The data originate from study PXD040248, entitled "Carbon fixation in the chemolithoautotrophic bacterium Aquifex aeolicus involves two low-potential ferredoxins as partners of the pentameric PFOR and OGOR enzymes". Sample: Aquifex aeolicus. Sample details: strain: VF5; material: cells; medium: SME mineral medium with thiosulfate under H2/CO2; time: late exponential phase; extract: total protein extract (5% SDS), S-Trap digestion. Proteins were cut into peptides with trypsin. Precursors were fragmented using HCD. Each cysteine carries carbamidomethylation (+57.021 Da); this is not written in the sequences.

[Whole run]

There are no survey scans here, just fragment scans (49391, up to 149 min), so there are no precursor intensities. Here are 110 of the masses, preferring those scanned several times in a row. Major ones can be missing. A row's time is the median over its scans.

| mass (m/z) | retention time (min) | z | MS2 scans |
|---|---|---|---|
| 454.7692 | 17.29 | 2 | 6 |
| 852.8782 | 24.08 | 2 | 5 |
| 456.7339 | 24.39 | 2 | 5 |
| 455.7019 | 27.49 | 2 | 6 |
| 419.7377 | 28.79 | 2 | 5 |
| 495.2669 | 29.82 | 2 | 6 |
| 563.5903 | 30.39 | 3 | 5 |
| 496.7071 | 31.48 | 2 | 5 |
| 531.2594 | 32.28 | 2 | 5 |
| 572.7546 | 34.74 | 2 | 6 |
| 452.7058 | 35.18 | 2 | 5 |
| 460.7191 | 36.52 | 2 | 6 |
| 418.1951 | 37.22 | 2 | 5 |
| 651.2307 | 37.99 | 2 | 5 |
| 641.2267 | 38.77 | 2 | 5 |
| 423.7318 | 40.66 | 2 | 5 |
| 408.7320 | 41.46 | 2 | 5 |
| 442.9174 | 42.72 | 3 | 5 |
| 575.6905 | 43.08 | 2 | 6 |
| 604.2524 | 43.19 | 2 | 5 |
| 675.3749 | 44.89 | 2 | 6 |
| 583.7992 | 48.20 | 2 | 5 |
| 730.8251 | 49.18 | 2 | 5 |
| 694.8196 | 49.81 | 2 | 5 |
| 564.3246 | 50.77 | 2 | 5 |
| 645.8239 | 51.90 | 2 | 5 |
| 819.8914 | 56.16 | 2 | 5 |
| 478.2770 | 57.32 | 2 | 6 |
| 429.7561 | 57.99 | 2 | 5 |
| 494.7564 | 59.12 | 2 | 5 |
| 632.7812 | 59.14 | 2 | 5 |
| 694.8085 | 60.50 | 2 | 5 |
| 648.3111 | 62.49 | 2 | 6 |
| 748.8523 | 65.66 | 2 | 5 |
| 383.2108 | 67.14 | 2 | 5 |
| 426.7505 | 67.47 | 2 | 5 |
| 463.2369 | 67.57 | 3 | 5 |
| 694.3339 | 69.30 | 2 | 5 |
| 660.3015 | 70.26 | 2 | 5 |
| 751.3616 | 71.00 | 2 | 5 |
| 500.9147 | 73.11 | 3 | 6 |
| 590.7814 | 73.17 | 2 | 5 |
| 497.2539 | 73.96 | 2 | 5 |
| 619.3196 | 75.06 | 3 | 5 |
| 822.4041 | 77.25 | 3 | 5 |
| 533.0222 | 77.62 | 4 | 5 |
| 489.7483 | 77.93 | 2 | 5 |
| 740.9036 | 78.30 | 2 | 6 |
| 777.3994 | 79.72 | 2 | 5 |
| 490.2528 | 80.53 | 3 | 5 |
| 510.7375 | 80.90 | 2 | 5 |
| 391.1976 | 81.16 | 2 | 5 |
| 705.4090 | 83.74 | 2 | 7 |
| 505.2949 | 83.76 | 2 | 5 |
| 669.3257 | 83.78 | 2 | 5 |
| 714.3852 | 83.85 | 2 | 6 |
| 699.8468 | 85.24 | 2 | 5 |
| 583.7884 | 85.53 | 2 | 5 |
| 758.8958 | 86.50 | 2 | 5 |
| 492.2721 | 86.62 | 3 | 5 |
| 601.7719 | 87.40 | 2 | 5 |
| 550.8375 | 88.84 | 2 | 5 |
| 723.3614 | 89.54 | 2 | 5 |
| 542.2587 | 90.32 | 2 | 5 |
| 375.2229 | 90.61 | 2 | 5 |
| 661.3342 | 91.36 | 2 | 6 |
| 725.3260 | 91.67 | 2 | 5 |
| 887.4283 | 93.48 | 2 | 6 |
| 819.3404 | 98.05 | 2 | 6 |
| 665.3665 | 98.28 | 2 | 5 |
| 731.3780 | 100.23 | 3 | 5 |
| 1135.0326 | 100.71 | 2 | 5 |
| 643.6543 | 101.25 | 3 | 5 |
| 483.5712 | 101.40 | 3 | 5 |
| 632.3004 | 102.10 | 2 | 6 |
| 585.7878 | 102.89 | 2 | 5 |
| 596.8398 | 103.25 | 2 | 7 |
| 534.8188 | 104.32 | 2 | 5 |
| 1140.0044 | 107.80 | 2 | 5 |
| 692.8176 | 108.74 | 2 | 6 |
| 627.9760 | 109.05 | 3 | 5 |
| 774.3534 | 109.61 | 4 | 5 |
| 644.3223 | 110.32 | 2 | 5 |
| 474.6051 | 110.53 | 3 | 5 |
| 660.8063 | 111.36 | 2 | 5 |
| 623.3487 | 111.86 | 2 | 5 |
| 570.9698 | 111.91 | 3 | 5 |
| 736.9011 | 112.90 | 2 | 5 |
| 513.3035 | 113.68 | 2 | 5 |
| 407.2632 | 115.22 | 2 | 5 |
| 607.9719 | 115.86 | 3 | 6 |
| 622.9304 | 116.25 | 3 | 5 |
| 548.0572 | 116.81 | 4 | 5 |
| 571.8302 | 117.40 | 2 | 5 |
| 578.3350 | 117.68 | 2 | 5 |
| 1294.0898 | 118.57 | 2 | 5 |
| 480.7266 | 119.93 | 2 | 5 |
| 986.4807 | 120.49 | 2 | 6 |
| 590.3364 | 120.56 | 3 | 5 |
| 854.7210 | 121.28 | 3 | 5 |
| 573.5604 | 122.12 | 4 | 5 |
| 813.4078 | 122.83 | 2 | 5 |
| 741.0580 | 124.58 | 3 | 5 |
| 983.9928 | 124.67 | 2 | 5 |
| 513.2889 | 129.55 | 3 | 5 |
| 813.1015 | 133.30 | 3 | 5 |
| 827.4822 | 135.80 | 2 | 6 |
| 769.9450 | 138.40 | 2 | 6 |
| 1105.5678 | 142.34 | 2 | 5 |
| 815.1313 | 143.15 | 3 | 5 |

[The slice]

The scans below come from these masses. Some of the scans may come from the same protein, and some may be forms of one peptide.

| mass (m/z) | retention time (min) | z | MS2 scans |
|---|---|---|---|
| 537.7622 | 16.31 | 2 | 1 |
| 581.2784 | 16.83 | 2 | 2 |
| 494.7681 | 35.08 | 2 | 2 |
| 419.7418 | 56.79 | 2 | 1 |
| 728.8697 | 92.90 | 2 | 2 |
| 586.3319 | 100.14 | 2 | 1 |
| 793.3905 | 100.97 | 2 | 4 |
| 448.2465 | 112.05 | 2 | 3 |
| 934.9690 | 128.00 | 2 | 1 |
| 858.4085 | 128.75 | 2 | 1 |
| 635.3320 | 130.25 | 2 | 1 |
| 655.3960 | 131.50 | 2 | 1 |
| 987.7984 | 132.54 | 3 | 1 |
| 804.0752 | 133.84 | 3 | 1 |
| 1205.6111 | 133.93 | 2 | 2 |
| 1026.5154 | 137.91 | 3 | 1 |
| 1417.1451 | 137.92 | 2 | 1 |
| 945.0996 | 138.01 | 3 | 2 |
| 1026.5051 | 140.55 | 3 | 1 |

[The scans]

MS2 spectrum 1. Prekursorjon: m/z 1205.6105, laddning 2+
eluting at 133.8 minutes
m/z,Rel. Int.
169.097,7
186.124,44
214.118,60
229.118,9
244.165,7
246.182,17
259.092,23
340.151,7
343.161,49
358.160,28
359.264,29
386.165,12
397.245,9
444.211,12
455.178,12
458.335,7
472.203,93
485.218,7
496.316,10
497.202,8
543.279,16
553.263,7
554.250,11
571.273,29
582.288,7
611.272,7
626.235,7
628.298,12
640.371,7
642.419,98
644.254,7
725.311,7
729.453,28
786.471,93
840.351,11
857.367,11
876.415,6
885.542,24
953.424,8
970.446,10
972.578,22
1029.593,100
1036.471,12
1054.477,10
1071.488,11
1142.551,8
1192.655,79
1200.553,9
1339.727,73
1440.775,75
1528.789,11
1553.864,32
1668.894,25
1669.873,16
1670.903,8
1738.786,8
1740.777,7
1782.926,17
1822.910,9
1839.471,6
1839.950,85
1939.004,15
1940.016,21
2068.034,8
Fragment matches:
- a2, 186.124
- b2, 214.118
- internal VE, 229.118
- y2, 246.182
- internal EE, 259.092
- internal VEE-18, 340.151
- b3, 343.161
- internal VEE, 358.160
- y3, 359.264
- internal VGND, 386.165
- internal PSVL, 397.245
- a4, 444.211
- b4-17, 455.178
- y4, 458.335
- b4, 472.203
- internal PSVLV, 496.316
- a5, 543.279
- b5-18, 553.263
- b5-17, 554.250
- b5, 571.273
- b6-17, 611.272
- b6, 628.298
- y6, 642.419
- b7-17, 725.311
- y7, 729.453
- y8, 786.471
- b8, 857.367
- y9, 885.542
- b9-17, 953.424
- b9, 970.446
- y10, 972.578
- y11, 1029.593
- b10-17, 1054.477
- b10, 1071.488
- y12, 1192.655
- b11-18, 1200.553
- y13, 1339.727
- y14, 1440.775
- y15, 1553.864
- y16, 1668.894
- y17, 1782.926
- y18-17, 1822.910
- y18, 1839.950
- y19, 1939.004
- y19 iso1, 1940.016
Ranked matches:
  NVEEVGNDLTFYGSVGSPSVLVK 99%
Protein: Peptide maturation (pmbA, O67719)

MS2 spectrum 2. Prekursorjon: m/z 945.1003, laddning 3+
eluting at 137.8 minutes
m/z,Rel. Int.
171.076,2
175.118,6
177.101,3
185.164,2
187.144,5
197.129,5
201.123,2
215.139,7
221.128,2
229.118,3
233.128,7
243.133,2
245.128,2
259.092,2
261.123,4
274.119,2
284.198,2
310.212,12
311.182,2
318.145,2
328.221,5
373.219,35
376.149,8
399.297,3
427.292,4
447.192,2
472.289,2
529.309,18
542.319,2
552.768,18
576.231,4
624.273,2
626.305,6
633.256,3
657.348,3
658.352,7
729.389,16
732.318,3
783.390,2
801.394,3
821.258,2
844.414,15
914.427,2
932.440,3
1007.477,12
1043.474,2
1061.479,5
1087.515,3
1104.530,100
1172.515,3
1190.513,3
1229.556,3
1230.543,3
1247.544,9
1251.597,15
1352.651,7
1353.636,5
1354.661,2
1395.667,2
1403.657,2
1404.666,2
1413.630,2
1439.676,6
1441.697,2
Fragment matches:
- y1, 175.118
- a2, 187.144
- b2-18, 197.129
- b2, 215.139
- internal PY-28, 233.128
- internal FP, 245.128
- internal EE, 259.092
- internal PY, 261.123
- b3-18, 310.212
- b3, 328.221
- y3, 373.219
- internal PYD, 376.149
- a4, 399.297
- b4, 427.292
- y4, 472.289
- y5, 529.309
- b5, 542.319
- y10(2+), 552.768
- internal PYDAE, 576.231
- y11(2+), 626.305
- b6, 657.348
- y6, 658.352
- y7, 729.389
- b8-18, 783.390
- b8, 801.394
- y8, 844.414
- b9-18, 914.427
- b9, 932.440
- y9, 1007.477
- b10-18, 1043.474
- b10, 1061.479
- y10, 1104.530
- b11-18, 1172.515
- b11, 1190.513
- b12, 1247.544
- y11, 1251.597
- y12, 1352.651
- y13, 1439.676
Ranked matches:
  ITLVDDGSMEEGFSTFPYDAEGVPTR 99%
Protein: Peptide maturation (pmbA, O67719)

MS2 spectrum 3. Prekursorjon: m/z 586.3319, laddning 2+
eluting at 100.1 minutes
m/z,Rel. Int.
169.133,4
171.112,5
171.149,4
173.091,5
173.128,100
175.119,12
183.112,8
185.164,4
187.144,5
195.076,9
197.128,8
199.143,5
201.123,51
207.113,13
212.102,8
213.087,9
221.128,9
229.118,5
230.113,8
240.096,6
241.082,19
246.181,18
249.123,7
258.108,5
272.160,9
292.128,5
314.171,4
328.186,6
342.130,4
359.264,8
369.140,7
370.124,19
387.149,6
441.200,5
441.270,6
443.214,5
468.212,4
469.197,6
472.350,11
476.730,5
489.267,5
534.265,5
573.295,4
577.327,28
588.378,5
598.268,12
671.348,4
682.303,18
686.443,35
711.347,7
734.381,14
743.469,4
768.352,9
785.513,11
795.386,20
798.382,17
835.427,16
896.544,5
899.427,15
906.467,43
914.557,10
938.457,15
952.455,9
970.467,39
Fragment matches:
- a2, 230.113
- b2-18, 240.096
- b2-17, 241.082
- y2, 246.181
- b2, 258.108
- internal VVD, 314.171
- internal EVV, 328.186
- y3, 359.264
- b3-18, 369.140
- b3-17, 370.124
- b3, 387.149
- internal VDII, 441.270
- internal EVVD, 443.214
- b4-18, 468.212
- b4-17, 469.197
- y4, 472.350
- p-18(2+), 577.327
- b6-18, 682.303
- y6, 686.443
- y7, 785.513
- b7-18, 795.386
- y8-18, 896.544
- y8, 914.557
Ranked matches:
  QEEVVDIIVK 99%
Protein: tRNA uridine 5-carboxymethylaminomethyl modification enzyme MnmG (mnmG, O66962)
Another precursor seems to contribute: TVATSIEM(+15.99)FR (2+, m/z 585.79): y1 175.119, b2 201.123, b3 272.160, y4 598.268, y5 711.347, y6 798.382, y7 899.427, y8 970.467

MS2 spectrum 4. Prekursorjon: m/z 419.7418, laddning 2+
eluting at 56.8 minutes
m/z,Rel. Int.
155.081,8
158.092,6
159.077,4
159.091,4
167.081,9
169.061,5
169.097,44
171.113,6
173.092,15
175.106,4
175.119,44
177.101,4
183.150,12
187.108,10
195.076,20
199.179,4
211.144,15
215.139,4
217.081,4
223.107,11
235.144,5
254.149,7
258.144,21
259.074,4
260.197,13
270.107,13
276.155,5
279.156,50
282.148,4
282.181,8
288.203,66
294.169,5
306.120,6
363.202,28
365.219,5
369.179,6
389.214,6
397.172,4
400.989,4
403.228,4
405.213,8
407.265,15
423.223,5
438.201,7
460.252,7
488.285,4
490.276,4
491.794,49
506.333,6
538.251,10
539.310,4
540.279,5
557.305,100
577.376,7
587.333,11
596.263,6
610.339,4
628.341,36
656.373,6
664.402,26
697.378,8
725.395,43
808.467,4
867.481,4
Fragment matches: no assignments
Ranked matches: unassigned

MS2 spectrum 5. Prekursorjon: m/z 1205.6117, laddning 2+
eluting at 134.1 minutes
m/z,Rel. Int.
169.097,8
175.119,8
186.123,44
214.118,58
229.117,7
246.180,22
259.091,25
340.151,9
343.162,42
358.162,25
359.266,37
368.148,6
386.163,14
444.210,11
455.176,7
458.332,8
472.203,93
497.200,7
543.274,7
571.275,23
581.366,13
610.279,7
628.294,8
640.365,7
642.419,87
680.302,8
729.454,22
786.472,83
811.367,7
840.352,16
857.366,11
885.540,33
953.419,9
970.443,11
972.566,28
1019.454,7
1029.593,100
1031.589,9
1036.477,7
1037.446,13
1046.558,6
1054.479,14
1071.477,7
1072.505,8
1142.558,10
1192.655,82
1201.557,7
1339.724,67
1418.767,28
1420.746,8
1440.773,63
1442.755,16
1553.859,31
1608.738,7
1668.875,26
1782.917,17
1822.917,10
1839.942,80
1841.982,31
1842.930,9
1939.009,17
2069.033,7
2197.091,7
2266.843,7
Same precursor as scan 1 and at about the same time. The peaks in common include scan 1's y12, y13, y14, y15, y16, y17, y18 and y19.
Fragment matches:
- a2, 186.123
- b2, 214.118
- internal VE, 229.117
- y2, 246.180
- internal EE, 259.091
- internal VEE-18, 340.151
- b3, 343.162
- internal VEE, 358.162
- y3, 359.266
- a4, 444.210
- b4-17, 455.176
- y4, 458.332
- b4, 472.203
- a5, 543.274
- b5, 571.275
- b6-18, 610.279
- b6, 628.294
- y6, 642.419
- y7, 729.454
- y8, 786.472
- b8, 857.366
- y9, 885.540
- b9-17, 953.419
- b9, 970.443
- y10, 972.566
- y11, 1029.593
- b10-17, 1054.479
- b10, 1071.477
- y12, 1192.655
- y13, 1339.724
- y14, 1440.773
- y15, 1553.859
- y16, 1668.875
- y17, 1782.917
- y18-17, 1822.917
- y18, 1839.942
- y19, 1939.009
- y21, 2197.091
Ranked matches:
  NVEEVGNDLTFYGSVGSPSVLVK 99%
Protein: Peptide maturation (pmbA, O67719)

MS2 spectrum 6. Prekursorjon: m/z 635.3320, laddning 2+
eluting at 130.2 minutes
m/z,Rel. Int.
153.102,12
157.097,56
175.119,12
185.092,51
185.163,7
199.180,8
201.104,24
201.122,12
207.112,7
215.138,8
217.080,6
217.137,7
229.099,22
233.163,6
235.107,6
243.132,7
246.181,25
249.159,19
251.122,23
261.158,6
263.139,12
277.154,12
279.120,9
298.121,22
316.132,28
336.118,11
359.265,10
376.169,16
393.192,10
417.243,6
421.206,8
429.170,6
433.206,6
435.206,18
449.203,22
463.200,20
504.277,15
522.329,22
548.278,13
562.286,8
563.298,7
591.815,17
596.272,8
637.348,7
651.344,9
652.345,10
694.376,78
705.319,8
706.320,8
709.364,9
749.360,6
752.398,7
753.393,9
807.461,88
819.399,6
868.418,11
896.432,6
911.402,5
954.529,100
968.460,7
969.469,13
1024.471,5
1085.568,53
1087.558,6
Fragment matches:
- a2, 157.097
- b2, 185.092
- internal PM-28, 201.104
- internal PM, 229.099
- internal FL-28, 233.163
- y2, 246.181
- internal YL-28, 249.159
- internal FL, 261.158
- internal YL, 277.154
- b3-18, 298.121
- b3, 316.132
- internal GDY, 336.118
- y3, 359.265
- internal PMF, 376.169
- internal FLGD, 433.206
- a4, 435.206
- internal LGDY, 449.203
- b4, 463.200
- y4, 522.329
- y10(2+), 591.815
- y6, 694.376
- y7, 807.461
- b8, 911.402
- y8, 954.529
- b9, 1024.471
- y9, 1085.568
Ranked matches:
  SPMFLGDYLVK 99%
Protein: Peptide maturation (pmbA, O67719)

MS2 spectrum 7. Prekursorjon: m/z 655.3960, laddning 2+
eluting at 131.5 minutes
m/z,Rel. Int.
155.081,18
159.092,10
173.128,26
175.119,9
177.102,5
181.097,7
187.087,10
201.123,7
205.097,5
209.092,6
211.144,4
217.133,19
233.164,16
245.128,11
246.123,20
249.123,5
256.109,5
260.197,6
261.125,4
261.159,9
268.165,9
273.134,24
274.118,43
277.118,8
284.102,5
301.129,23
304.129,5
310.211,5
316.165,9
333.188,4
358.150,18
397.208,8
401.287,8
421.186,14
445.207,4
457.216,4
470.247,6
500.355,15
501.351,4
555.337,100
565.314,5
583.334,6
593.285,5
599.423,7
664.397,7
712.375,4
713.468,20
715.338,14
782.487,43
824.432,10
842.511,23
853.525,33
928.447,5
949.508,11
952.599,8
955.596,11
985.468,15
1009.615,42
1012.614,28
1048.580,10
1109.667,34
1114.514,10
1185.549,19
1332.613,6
Fragment matches:
- a2, 173.128
- y1, 175.119
- b2, 201.123
- internal IPG, 268.165
- internal PGLE, 397.208
- y3, 401.287
- y4, 500.355
- y10(2+), 555.337
- y5, 599.423
- y6, 713.468
- y7, 842.511
- y8, 955.596
- y9, 1012.614
- y10, 1109.667
Ranked matches:
  SIPGLENVVLIR 99%
Protein: tRNA uridine 5-carboxymethylaminomethyl modification enzyme MnmG (mnmG, O66962)

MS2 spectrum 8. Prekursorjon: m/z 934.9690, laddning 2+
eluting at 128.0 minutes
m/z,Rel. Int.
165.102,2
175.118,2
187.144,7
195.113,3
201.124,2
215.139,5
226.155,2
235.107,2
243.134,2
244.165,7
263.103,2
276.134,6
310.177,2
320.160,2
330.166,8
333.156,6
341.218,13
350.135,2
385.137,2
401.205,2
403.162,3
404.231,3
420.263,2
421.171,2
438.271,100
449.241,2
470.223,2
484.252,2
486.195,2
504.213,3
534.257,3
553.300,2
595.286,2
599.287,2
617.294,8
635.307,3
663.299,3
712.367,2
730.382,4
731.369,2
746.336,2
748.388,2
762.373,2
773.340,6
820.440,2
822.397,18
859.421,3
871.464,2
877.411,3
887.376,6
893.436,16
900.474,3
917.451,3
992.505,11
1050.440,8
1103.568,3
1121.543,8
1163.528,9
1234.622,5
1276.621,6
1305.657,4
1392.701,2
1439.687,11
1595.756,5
Fragment matches:
- a2, 187.144
- internal PP, 195.113
- b2, 215.139
- y2-18, 226.155
- internal FS, 235.107
- internal LE, 243.134
- y2, 244.165
- internal DF, 263.103
- b3, 330.166
- y3, 341.218
- internal DFS, 350.135
- internal PGDD, 385.137
- internal SALE, 401.205
- y4-18, 420.263
- internal DFSA, 421.171
- y4, 438.271
- y5, 553.300
- b6-18, 617.294
- b6, 635.307
- b7-18, 730.382
- b7, 748.388
- y8, 822.397
- b8-18, 859.421
- y9, 893.436
- y10, 992.505
- y11, 1121.543
- y12, 1234.622
- y14, 1392.701
Ranked matches:
  TIDFSALEVAPGDDPPPK 99%
Protein: tRNA uridine 5-carboxymethylaminomethyl modification enzyme MnmG (mnmG, O66962)
Another precursor seems to contribute: FQGVYILYNPEENER (2+, m/z 935.95): y1 175.118, b2 276.134, b3 333.156, b5 595.286, y6 773.340, y9 1163.528, y10 1276.621, y11 1439.687

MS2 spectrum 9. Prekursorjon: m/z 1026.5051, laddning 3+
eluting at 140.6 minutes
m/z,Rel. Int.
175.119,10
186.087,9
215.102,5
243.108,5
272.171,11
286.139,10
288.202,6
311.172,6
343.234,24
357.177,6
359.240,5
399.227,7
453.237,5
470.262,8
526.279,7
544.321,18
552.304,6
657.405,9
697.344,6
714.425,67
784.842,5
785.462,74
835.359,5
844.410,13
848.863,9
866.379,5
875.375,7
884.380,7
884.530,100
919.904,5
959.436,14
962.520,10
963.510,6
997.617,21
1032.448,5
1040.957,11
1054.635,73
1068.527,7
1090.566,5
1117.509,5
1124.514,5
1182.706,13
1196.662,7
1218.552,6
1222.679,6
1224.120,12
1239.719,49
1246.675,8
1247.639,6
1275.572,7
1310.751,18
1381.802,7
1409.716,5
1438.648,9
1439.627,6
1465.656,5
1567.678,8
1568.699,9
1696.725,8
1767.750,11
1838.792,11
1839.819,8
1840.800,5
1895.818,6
Fragment matches:
- y1, 175.119
- internal GQ, 186.087
- internal AGN, 243.108
- y2, 288.202
- y3, 359.240
- b5, 526.279
- y5, 544.321
- y6, 657.405
- b7, 697.344
- y7, 714.425
- y8, 785.462
- b8, 844.410
- b16(2+), 848.863
- b17-18(2+), 875.375
- b17(2+), 884.380
- y9, 884.530
- b18(2+), 919.904
- b9, 959.436
- y10, 997.617
- b21-17(2+), 1032.448
- b21(2+), 1040.957
- y11, 1054.635
- b11, 1117.509
- y12, 1182.706
- b12, 1218.552
- y13-17, 1222.679
- y13, 1239.719
- b13, 1275.572
- y14, 1310.751
- y15, 1381.802
- b14, 1438.648
- b15, 1567.678
- b16, 1696.725
- b17, 1767.750
- b18, 1838.792
- b19, 1895.818
Ranked matches:
  GLFHAGNFN(+0.98)GTTGYEEAAGQGIVAGINAALR 99%
Protein: tRNA uridine 5-carboxymethylaminomethyl modification enzyme MnmG (mnmG, O66962)

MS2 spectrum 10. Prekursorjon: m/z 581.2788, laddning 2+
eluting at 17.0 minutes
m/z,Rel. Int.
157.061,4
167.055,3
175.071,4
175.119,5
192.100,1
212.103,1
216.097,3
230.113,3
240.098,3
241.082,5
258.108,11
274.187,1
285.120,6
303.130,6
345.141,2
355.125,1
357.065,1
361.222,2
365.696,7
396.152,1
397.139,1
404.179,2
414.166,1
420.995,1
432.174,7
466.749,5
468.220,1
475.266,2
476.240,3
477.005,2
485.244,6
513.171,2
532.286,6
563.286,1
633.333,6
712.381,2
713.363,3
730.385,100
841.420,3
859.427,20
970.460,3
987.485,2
Fragment matches:
- b2-18, 157.061
- b2, 175.071
- y1, 175.119
- internal SQ, 216.097
- internal QE-28, 230.113
- internal QE-18, 240.098
- internal QE, 258.108
- y2, 274.187
- b3-18, 285.120
- b3, 303.130
- internal SQE, 345.141
- y3, 361.222
- y7(2+), 365.696
- a4, 404.179
- b4-18, 414.166
- b4, 432.174
- y4, 475.266
- y9-18(2+), 485.244
- y5, 532.286
- y6, 633.333
- y7-18, 712.381
- y7-17, 713.363
- y7, 730.385
- y8-18, 841.420
- y8, 859.427
- y9-17, 970.460
- y9, 987.485
Ranked matches:
  SSQEPTGNSVR 99%
Protein: Peptide maturation (pmbA, O67719)

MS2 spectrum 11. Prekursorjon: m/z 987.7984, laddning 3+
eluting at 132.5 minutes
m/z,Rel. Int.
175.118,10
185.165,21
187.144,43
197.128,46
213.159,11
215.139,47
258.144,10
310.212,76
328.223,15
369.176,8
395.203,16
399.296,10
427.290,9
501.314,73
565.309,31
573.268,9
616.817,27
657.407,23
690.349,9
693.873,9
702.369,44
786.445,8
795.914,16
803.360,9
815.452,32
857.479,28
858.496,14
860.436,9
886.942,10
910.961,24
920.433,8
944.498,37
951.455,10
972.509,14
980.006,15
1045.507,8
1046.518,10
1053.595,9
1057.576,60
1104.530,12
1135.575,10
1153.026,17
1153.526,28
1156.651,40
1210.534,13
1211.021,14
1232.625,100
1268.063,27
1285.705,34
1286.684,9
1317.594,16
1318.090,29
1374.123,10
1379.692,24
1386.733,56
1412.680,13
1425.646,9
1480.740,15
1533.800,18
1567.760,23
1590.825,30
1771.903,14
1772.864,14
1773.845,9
Relative to scan 2, the neutral mass is about 128.09 Da heavier. Shared peaks include scan 2's b2, b3 and b4. Shifted by that mass: scan 2's y3 to 501.314 (y4 here), y5 to 657.407 (y6 here), y6 to 786.445 (y7 here), y7 to 857.479 (y8 here), y8 to 972.509 (y9 here).
Fragment matches:
- internal LV-28, 185.165
- a2, 187.144
- b2-18, 197.128
- internal LV, 213.159
- b2, 215.139
- b3-18, 310.212
- b3, 328.223
- a4, 399.296
- b4, 427.290
- y4, 501.314
- y11(2+), 616.817
- y6, 657.407
- y12(2+), 690.349
- y7, 786.445
- y8, 857.479
- y9, 972.509
- y10, 1135.575
- y21(2+), 1153.026
- y21(2+) iso1, 1153.526
- y22(2+), 1210.534
- y11, 1232.625
- y23(2+), 1268.063
- y24(2+), 1317.594
- y24(2+) iso1, 1318.090
- y25(2+), 1374.123
- y12, 1379.692
- y13, 1480.740
- y14, 1567.760
Ranked matches:
  ITLVDDGSMEEGFSTFPYDAEGVPTRK 99%
Protein: Peptide maturation (pmbA, O67719)

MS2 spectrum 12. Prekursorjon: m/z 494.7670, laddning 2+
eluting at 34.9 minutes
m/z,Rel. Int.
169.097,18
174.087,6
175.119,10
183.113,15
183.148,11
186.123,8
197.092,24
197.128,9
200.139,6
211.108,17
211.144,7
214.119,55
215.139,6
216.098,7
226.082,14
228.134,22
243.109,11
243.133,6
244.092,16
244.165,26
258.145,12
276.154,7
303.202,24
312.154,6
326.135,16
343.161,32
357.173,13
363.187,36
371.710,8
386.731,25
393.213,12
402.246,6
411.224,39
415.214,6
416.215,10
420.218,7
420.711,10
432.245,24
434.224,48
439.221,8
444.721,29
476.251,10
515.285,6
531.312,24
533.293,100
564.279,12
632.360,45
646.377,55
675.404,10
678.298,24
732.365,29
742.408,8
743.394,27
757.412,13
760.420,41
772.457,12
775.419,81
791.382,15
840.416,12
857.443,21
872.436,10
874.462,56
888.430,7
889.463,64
Fragment matches:
- a2, 186.123
- b2-17, 197.092
- b2, 214.119
- internal EI-28, 215.139
- internal NE-28, 216.098
- internal NE-18, 226.082
- internal EI, 243.133
- internal NE, 244.092
- y2-18, 258.145
- y2, 276.154
- b3-17, 326.135
- b3, 343.161
- y3, 363.187
- y4-18, 416.215
- y4, 434.224
- b4-17, 439.221
- y5-18, 515.285
- y5, 533.293
- y6, 646.377
- y7-18, 757.412
- y7, 775.419
- y8-17, 872.436
- y8, 889.463
Ranked matches:
  VNEIVASEK 99%
Protein: Peptide maturation (pmbA, O67719)
Another precursor seems to contribute: INQTVEGVK (2+, m/z 494.28): b2 228.134, y3 303.202, y4 432.245, y5 531.312, y6 632.360, y7 760.420, y8 874.462

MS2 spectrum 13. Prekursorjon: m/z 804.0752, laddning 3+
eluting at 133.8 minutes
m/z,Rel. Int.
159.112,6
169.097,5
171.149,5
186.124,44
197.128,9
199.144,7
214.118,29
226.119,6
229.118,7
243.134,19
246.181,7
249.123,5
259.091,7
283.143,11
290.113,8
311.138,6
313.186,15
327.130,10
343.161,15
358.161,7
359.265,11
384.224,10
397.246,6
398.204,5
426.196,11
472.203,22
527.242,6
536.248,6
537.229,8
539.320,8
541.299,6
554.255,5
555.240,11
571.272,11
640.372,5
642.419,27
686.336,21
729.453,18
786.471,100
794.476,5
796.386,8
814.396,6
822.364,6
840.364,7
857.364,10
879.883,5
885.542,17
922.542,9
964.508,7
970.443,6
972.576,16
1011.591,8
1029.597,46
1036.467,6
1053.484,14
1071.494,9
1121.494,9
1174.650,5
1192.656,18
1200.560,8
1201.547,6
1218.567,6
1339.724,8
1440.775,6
Same neutral mass as scan 1, in a different charge state and at about the same time. Recurring here: scan 1's y7, y8, y9, y10, y11, y12, y13 and y14.
Fragment matches:
- a2, 186.124
- b2, 214.118
- internal VE, 229.118
- y2, 246.181
- internal TF, 249.123
- internal EE, 259.091
- internal FY-28, 283.143
- internal FY, 311.138
- b3, 343.161
- internal VEE, 358.161
- y3, 359.265
- internal PSVL, 397.246
- b4, 472.203
- b5, 571.272
- y6, 642.419
- y7, 729.453
- y8, 786.471
- b8, 857.364
- y9, 885.542
- b9, 970.443
- y10, 972.576
- y11-18, 1011.591
- y11, 1029.597
- b10-18, 1053.484
- b10, 1071.494
- y12-18, 1174.650
- y12, 1192.656
- b11-18, 1200.560
- b11-17, 1201.547
- b11, 1218.567
- y13, 1339.724
- y14, 1440.775
Ranked matches:
  NVEEVGNDLTFYGSVGSPSVLVK 99%
Protein: Peptide maturation (pmbA, O67719)

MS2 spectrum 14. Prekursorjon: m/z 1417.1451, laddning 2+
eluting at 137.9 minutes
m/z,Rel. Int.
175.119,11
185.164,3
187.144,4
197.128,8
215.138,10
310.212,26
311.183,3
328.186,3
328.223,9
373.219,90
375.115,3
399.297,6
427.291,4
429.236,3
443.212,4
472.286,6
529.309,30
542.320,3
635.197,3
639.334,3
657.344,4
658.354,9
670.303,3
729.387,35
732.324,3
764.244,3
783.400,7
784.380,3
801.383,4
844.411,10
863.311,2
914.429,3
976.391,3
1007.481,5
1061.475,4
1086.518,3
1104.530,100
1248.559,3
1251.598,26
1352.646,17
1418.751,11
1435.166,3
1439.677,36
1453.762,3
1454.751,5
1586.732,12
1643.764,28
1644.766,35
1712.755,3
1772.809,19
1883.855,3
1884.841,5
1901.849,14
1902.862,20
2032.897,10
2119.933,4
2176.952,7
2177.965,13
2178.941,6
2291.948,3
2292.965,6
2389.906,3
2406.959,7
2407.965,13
The same neutral mass as scan 2, at another charge and at about the same time. Shared peaks include that scan's y6, y7, y8, y9, y10, y11, y12 and y13.
Fragment matches:
- y1, 175.119
- a2, 187.144
- b2-18, 197.128
- b2, 215.138
- b3-18, 310.212
- internal LVD, 328.186
- b3, 328.223
- y3, 373.219
- internal DDGS, 375.115
- a4, 399.297
- b4, 427.291
- internal TLVD, 429.236
- internal LVDD, 443.212
- y4, 472.286
- y5, 529.309
- b5, 542.320
- b6-18, 639.334
- b6, 657.344
- y6, 658.354
- y7, 729.387
- y8, 844.411
- b9-18, 914.429
- y9, 1007.481
- b10, 1061.475
- y10-18, 1086.518
- y10, 1104.530
- y11, 1251.598
- y12, 1352.646
- y13, 1439.677
- y14, 1586.732
- y15, 1643.764
- y15 iso1, 1644.766
- y16, 1772.809
- y17-18, 1883.855
- y17-17, 1884.841
- y17, 1901.849
- y17 iso1, 1902.862
- y18, 2032.897
- y19, 2119.933
- y20, 2176.952
- y20 iso1, 2177.965
- y21, 2291.948
- y21 iso1, 2292.965
Ranked matches:
  ITLVDDGSMEEGFSTFPYDAEGVPTR 99%
Protein: Peptide maturation (pmbA, O67719)

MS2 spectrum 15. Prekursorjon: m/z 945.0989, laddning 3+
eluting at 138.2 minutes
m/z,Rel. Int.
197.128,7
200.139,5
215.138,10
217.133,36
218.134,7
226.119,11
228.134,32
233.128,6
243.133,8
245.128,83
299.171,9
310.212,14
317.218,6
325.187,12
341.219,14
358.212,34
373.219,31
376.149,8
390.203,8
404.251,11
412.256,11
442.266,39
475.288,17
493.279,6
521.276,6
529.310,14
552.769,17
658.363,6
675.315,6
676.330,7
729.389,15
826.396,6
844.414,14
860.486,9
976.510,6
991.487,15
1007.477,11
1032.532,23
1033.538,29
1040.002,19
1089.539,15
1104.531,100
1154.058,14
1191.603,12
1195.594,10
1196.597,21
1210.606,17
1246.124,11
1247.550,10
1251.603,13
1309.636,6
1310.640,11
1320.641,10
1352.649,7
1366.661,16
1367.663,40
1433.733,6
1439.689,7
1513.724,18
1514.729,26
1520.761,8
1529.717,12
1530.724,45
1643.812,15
The same neutral mass as scan 14, at another charge and at about the same time. Recurring here: that scan's y5, y7, y8, y9, y10, y11, y12 and y13.
Fragment matches:
- b2-18, 197.128
- b2, 215.138
- y4-17(2+), 228.134
- b3-18, 310.212
- y3, 373.219
- internal PYD, 376.149
- y5, 529.310
- y10(2+), 552.769
- y7, 729.389
- y8-18, 826.396
- y8, 844.414
- y9, 1007.477
- y10, 1104.531
- b12, 1247.550
- y11, 1251.603
- y12, 1352.649
- y13, 1439.689
Ranked matches:
  ITLVDDGSMEEGFSTFPYDAEGVPTR 90%
Protein: Peptide maturation (pmbA, O67719)

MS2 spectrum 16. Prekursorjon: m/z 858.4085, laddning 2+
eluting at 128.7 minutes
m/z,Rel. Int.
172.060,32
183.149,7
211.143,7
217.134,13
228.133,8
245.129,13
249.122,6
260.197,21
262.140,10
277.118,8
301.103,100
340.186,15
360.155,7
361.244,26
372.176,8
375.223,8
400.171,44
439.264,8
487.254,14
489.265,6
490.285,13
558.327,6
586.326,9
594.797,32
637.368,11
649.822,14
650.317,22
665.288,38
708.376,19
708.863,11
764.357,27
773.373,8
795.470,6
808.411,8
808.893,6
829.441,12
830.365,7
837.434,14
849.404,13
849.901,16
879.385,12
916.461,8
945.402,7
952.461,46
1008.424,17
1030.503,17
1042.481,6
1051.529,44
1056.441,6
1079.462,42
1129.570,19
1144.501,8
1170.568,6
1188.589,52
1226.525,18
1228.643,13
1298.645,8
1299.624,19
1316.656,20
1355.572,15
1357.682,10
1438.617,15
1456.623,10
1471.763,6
Fragment matches: no assignments
Ranked matches: no peptide assigned
Seems to contain ions of: FPLEVVNSPEEVIDK (2+, m/z 857.95): b2 245.129, y2 262.140, y3 375.223, b4 487.254, b5 586.326, y8 916.461, y9 1030.503, y10 1129.570, y11 1228.643, y12 1357.682

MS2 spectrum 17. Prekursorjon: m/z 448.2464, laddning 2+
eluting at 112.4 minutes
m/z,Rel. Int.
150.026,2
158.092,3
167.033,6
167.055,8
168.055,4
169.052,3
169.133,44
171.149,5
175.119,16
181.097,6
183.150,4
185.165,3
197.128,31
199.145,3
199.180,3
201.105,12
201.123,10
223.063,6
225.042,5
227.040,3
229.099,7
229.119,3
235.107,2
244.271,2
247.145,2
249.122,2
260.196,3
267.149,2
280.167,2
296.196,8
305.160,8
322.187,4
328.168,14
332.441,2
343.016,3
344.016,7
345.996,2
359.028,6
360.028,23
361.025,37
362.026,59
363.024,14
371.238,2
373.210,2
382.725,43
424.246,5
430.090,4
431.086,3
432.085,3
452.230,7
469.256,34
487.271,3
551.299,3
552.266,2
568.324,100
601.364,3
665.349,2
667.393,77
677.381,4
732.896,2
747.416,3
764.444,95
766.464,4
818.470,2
Fragment matches:
- y1-17, 158.092
- internal PV-28, 169.133
- internal VV-28, 171.149
- y1, 175.119
- internal PV, 197.128
- internal VV, 199.145
- a2, 201.105
- b2, 229.099
- internal VF, 247.145
- internal PVV, 296.196
- y2-17, 305.160
- y2, 322.187
- b3, 328.168
- y6(2+), 382.725
- y3-17, 452.230
- y3, 469.256
- y4-17, 551.299
- y4, 568.324
- y5, 667.393
- y6-17, 747.416
- y6, 764.444
Ranked matches:
  MPVVFFR 99%
Protein: Peptide maturation (pmbA, O67719)

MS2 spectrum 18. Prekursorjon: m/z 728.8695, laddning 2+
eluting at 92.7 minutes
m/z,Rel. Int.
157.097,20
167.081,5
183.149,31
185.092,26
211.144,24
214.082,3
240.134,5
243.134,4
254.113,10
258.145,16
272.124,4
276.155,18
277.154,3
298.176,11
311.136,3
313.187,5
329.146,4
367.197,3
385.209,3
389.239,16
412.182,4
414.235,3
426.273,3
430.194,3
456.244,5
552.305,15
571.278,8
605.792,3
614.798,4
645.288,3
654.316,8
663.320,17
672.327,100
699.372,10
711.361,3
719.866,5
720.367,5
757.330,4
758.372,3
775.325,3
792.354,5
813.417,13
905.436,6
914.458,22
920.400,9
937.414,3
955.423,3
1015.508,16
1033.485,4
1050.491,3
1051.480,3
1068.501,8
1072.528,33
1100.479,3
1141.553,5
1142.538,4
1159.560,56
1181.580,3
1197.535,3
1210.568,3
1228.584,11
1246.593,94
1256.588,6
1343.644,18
Fragment matches:
- internal PS-28, 157.097
- internal PS-18, 167.081
- a2, 183.149
- internal PS, 185.092
- b2, 211.144
- internal LE, 243.134
- internal PSS-18, 254.113
- y2-18, 258.145
- internal PSS, 272.124
- y2, 276.155
- internal YL, 277.154
- b3, 298.176
- internal FY, 311.136
- internal PSSG, 329.146
- b4-18, 367.197
- b4, 385.209
- y3, 389.239
- internal PSSGT, 430.194
- y4, 552.305
- y10-18(2+), 571.278
- y11-18(2+), 614.798
- y12-18(2+), 663.320
- y12(2+), 672.327
- y5, 699.372
- p-18(2+), 719.866
- p-18(2+) iso1, 720.367
- b8, 758.372
- y6, 813.417
- b9, 905.436
- y7, 914.458
- y8, 1015.508
- b10-18, 1050.491
- b10-17, 1051.480
- b10, 1068.501
- y9, 1072.528
- y10-18, 1141.553
- y10-17, 1142.538
- y10, 1159.560
- b11, 1181.580
- y11-18, 1228.584
- y11, 1246.593
- y12, 1343.644
Ranked matches:
  LPSSGTTNFYLEK 99%
Protein: Peptide maturation (pmbA, O67719)

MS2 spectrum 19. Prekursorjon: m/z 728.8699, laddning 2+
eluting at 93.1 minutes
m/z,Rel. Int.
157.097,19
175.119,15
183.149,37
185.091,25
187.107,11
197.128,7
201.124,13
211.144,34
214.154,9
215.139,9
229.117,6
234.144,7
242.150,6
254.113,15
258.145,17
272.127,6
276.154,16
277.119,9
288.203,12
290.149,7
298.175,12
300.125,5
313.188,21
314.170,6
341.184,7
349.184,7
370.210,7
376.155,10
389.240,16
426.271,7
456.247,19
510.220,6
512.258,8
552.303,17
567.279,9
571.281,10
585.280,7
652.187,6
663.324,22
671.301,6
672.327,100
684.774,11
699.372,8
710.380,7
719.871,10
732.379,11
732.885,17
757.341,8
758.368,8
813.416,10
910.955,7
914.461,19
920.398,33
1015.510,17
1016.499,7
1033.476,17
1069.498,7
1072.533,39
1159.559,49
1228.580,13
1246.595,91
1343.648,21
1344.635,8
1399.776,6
The same precursor as scan 18 and at about the same time. Shared peaks include scan 18's y6, y7, y8, y9, y10, y11, y12 and y12(2+).
Fragment matches:
- internal PS-28, 157.097
- a2, 183.149
- internal PS, 185.091
- b2, 211.144
- y2-18, 258.145
- y2, 276.154
- b3, 298.175
- y3, 389.240
- y4, 552.303
- y10-18(2+), 571.281
- y12-18(2+), 663.324
- y12(2+), 672.327
- y5, 699.372
- p-18(2+), 719.871
- b8, 758.368
- y6, 813.416
- y7, 914.461
- y8, 1015.510
- y9, 1072.533
- y10, 1159.559
- y11-18, 1228.580
- y11, 1246.595
- y12, 1343.648
Ranked matches:
  LPSSGTTNFYLEK 99%
Protein: Peptide maturation (pmbA, O67719)

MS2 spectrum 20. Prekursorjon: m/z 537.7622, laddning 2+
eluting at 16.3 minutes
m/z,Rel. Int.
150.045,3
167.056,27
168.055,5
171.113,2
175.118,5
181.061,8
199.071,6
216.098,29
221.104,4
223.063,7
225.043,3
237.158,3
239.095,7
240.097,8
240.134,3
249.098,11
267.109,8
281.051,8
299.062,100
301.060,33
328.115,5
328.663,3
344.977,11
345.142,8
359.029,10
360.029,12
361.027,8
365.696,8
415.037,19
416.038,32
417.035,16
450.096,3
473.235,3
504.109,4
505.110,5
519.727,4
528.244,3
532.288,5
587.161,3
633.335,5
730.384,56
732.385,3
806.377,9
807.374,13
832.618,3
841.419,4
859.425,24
Against scan 10, the neutral mass is about 87.03 Da lighter. The peaks in common include that scan's y1, y5, y6, y7, y7(2+) and y8. Moved by the same mass: that scan's b3 to 216.098 (b2 here), b4 to 345.142 (b3 here).
Fragment matches:
- y1, 175.118
- b2-17, 199.071
- b2, 216.098
- b3-17, 328.115
- b3, 345.142
- y7(2+), 365.696
- y5, 532.288
- y6, 633.335
- y7, 730.384
- y8-18, 841.419
- y8, 859.425
Ranked matches:
  SQEPTGNSVR 99%
Protein: Peptide maturation (pmbA, O67719)

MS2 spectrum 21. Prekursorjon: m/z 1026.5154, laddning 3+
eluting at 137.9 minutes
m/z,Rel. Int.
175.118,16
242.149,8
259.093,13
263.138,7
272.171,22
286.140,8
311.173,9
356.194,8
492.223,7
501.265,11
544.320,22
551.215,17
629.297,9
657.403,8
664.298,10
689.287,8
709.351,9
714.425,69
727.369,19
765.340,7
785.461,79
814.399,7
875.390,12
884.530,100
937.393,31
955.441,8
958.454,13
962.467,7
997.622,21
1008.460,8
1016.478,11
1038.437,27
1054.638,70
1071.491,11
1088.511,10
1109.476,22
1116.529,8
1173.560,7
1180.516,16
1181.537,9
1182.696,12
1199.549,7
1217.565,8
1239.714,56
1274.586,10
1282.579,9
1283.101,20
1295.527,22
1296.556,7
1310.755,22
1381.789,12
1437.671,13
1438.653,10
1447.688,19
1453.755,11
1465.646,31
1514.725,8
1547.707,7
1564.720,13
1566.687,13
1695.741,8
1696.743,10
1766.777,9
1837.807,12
Fragment matches:
- y1, 175.118
- internal AGI, 242.149
- internal EE, 259.093
- internal GQGI, 356.194
- y5, 544.320
- y6, 657.403
- y7, 714.425
- y8, 785.461
- y9, 884.530
- b9, 958.454
- y10, 997.622
- y11, 1054.638
- b11, 1116.529
- y12, 1182.696
- b12-18, 1199.549
- b12, 1217.565
- y13, 1239.714
- b13, 1274.586
- y14, 1310.755
- y15, 1381.789
- b15, 1566.687
- b16, 1695.741
- b16 iso1, 1696.743
- b17, 1766.777
- b18, 1837.807
Ranked matches:
  GLFHAGNFNGTTGYEEAAGQGIVAGINAALR via the M+1 peak 99%
Protein: tRNA uridine 5-carboxymethylaminomethyl modification enzyme MnmG (mnmG, O66962)

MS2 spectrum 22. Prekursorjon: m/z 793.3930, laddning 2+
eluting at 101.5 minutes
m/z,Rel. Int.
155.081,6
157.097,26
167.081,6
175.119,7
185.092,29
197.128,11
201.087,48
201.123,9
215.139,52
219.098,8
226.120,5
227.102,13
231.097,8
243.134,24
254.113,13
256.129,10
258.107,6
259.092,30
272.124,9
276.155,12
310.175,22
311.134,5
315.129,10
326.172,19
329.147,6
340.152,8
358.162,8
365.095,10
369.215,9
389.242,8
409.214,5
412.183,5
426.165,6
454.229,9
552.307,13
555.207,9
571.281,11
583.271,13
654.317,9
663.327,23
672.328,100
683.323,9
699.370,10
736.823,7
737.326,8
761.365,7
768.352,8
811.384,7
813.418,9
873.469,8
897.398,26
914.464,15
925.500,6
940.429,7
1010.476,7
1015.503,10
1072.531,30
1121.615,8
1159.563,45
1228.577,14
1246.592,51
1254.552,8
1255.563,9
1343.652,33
Relative to scan 19, the neutral mass is about 129.05 Da heavier. The peaks in common include that scan's y5, y6, y7, y8, y9, y10, y11 and y12.
Fragment matches:
- internal PS-28, 157.097
- internal PS-18, 167.081
- internal PS, 185.092
- a2, 215.139
- b2, 243.134
- internal PSS-18, 254.113
- internal PSS, 272.124
- y2, 276.155
- internal PSSG, 329.147
- y3, 389.242
- b4-18, 409.214
- y4, 552.307
- b6, 571.281
- b7-18, 654.317
- y12-18(2+), 663.327
- b7, 672.328
- y5, 699.370
- y6, 813.418
- y7, 914.464
- y8, 1015.503
- y9, 1072.531
- y10, 1159.563
- y11-18, 1228.577
- y11, 1246.592
- y12, 1343.652
Ranked matches:
  ELPSSGTTNFYLEK 99%
Protein: Peptide maturation (pmbA, O67719)

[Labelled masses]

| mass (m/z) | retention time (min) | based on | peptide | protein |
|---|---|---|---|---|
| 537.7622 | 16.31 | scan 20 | SQEPTGNSVR | pmbA |
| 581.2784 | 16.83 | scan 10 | SSQEPTGNSVR | pmbA |
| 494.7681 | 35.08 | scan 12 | VNEIVASEK | pmbA |
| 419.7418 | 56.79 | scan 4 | no label | - |
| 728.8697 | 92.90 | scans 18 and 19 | LPSSGTTNFYLEK | pmbA |
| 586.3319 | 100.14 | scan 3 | QEEVVDIIVK | mnmG |
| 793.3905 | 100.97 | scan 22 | ELPSSGTTNFYLEK | pmbA |
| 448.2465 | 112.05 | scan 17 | MPVVFFR | pmbA |
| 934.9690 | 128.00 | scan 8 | TIDFSALEVAPGDDPPPK | mnmG |
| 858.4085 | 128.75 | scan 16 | no label | - |
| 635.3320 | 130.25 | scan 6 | SPMFLGDYLVK | pmbA |
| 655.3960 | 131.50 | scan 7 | SIPGLENVVLIR | mnmG |
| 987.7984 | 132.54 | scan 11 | ITLVDDGSMEEGFSTFPYDAEGVPTRK | pmbA |
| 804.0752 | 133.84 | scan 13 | NVEEVGNDLTFYGSVGSPSVLVK | pmbA |
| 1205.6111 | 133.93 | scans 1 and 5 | NVEEVGNDLTFYGSVGSPSVLVK | pmbA |
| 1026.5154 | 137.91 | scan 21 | GLFHAGNFNGTTGYEEAAGQGIVAGINAALR via the M+1 peak | mnmG |
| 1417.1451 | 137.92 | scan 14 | ITLVDDGSMEEGFSTFPYDAEGVPTR | pmbA |
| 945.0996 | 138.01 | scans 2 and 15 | ITLVDDGSMEEGFSTFPYDAEGVPTR | pmbA |
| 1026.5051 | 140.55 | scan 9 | GLFHAGNFN(+0.98)GTTGYEEAAGQGIVAGINAALR | mnmG |

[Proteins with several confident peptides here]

- Scans 1, 2, 5, 6, 10, 11, 12, 13, 14, 15, 17, 18, 19, 20 and 22: 10 peptides of Peptide maturation (pmbA, O67719). These scans cover residues 224-230, 241-251, 260-295, 317-327, 332-345 and 412-434 of its 441 residues.
- Scans 3, 7, 8, 9 and 21: 4 peptides of tRNA uridine 5-carboxymethylaminomethyl modification enzyme MnmG (mnmG, O66962). These scans cover residues 123-132, 210-227, 334-345 and 371-401 of its 617 residues.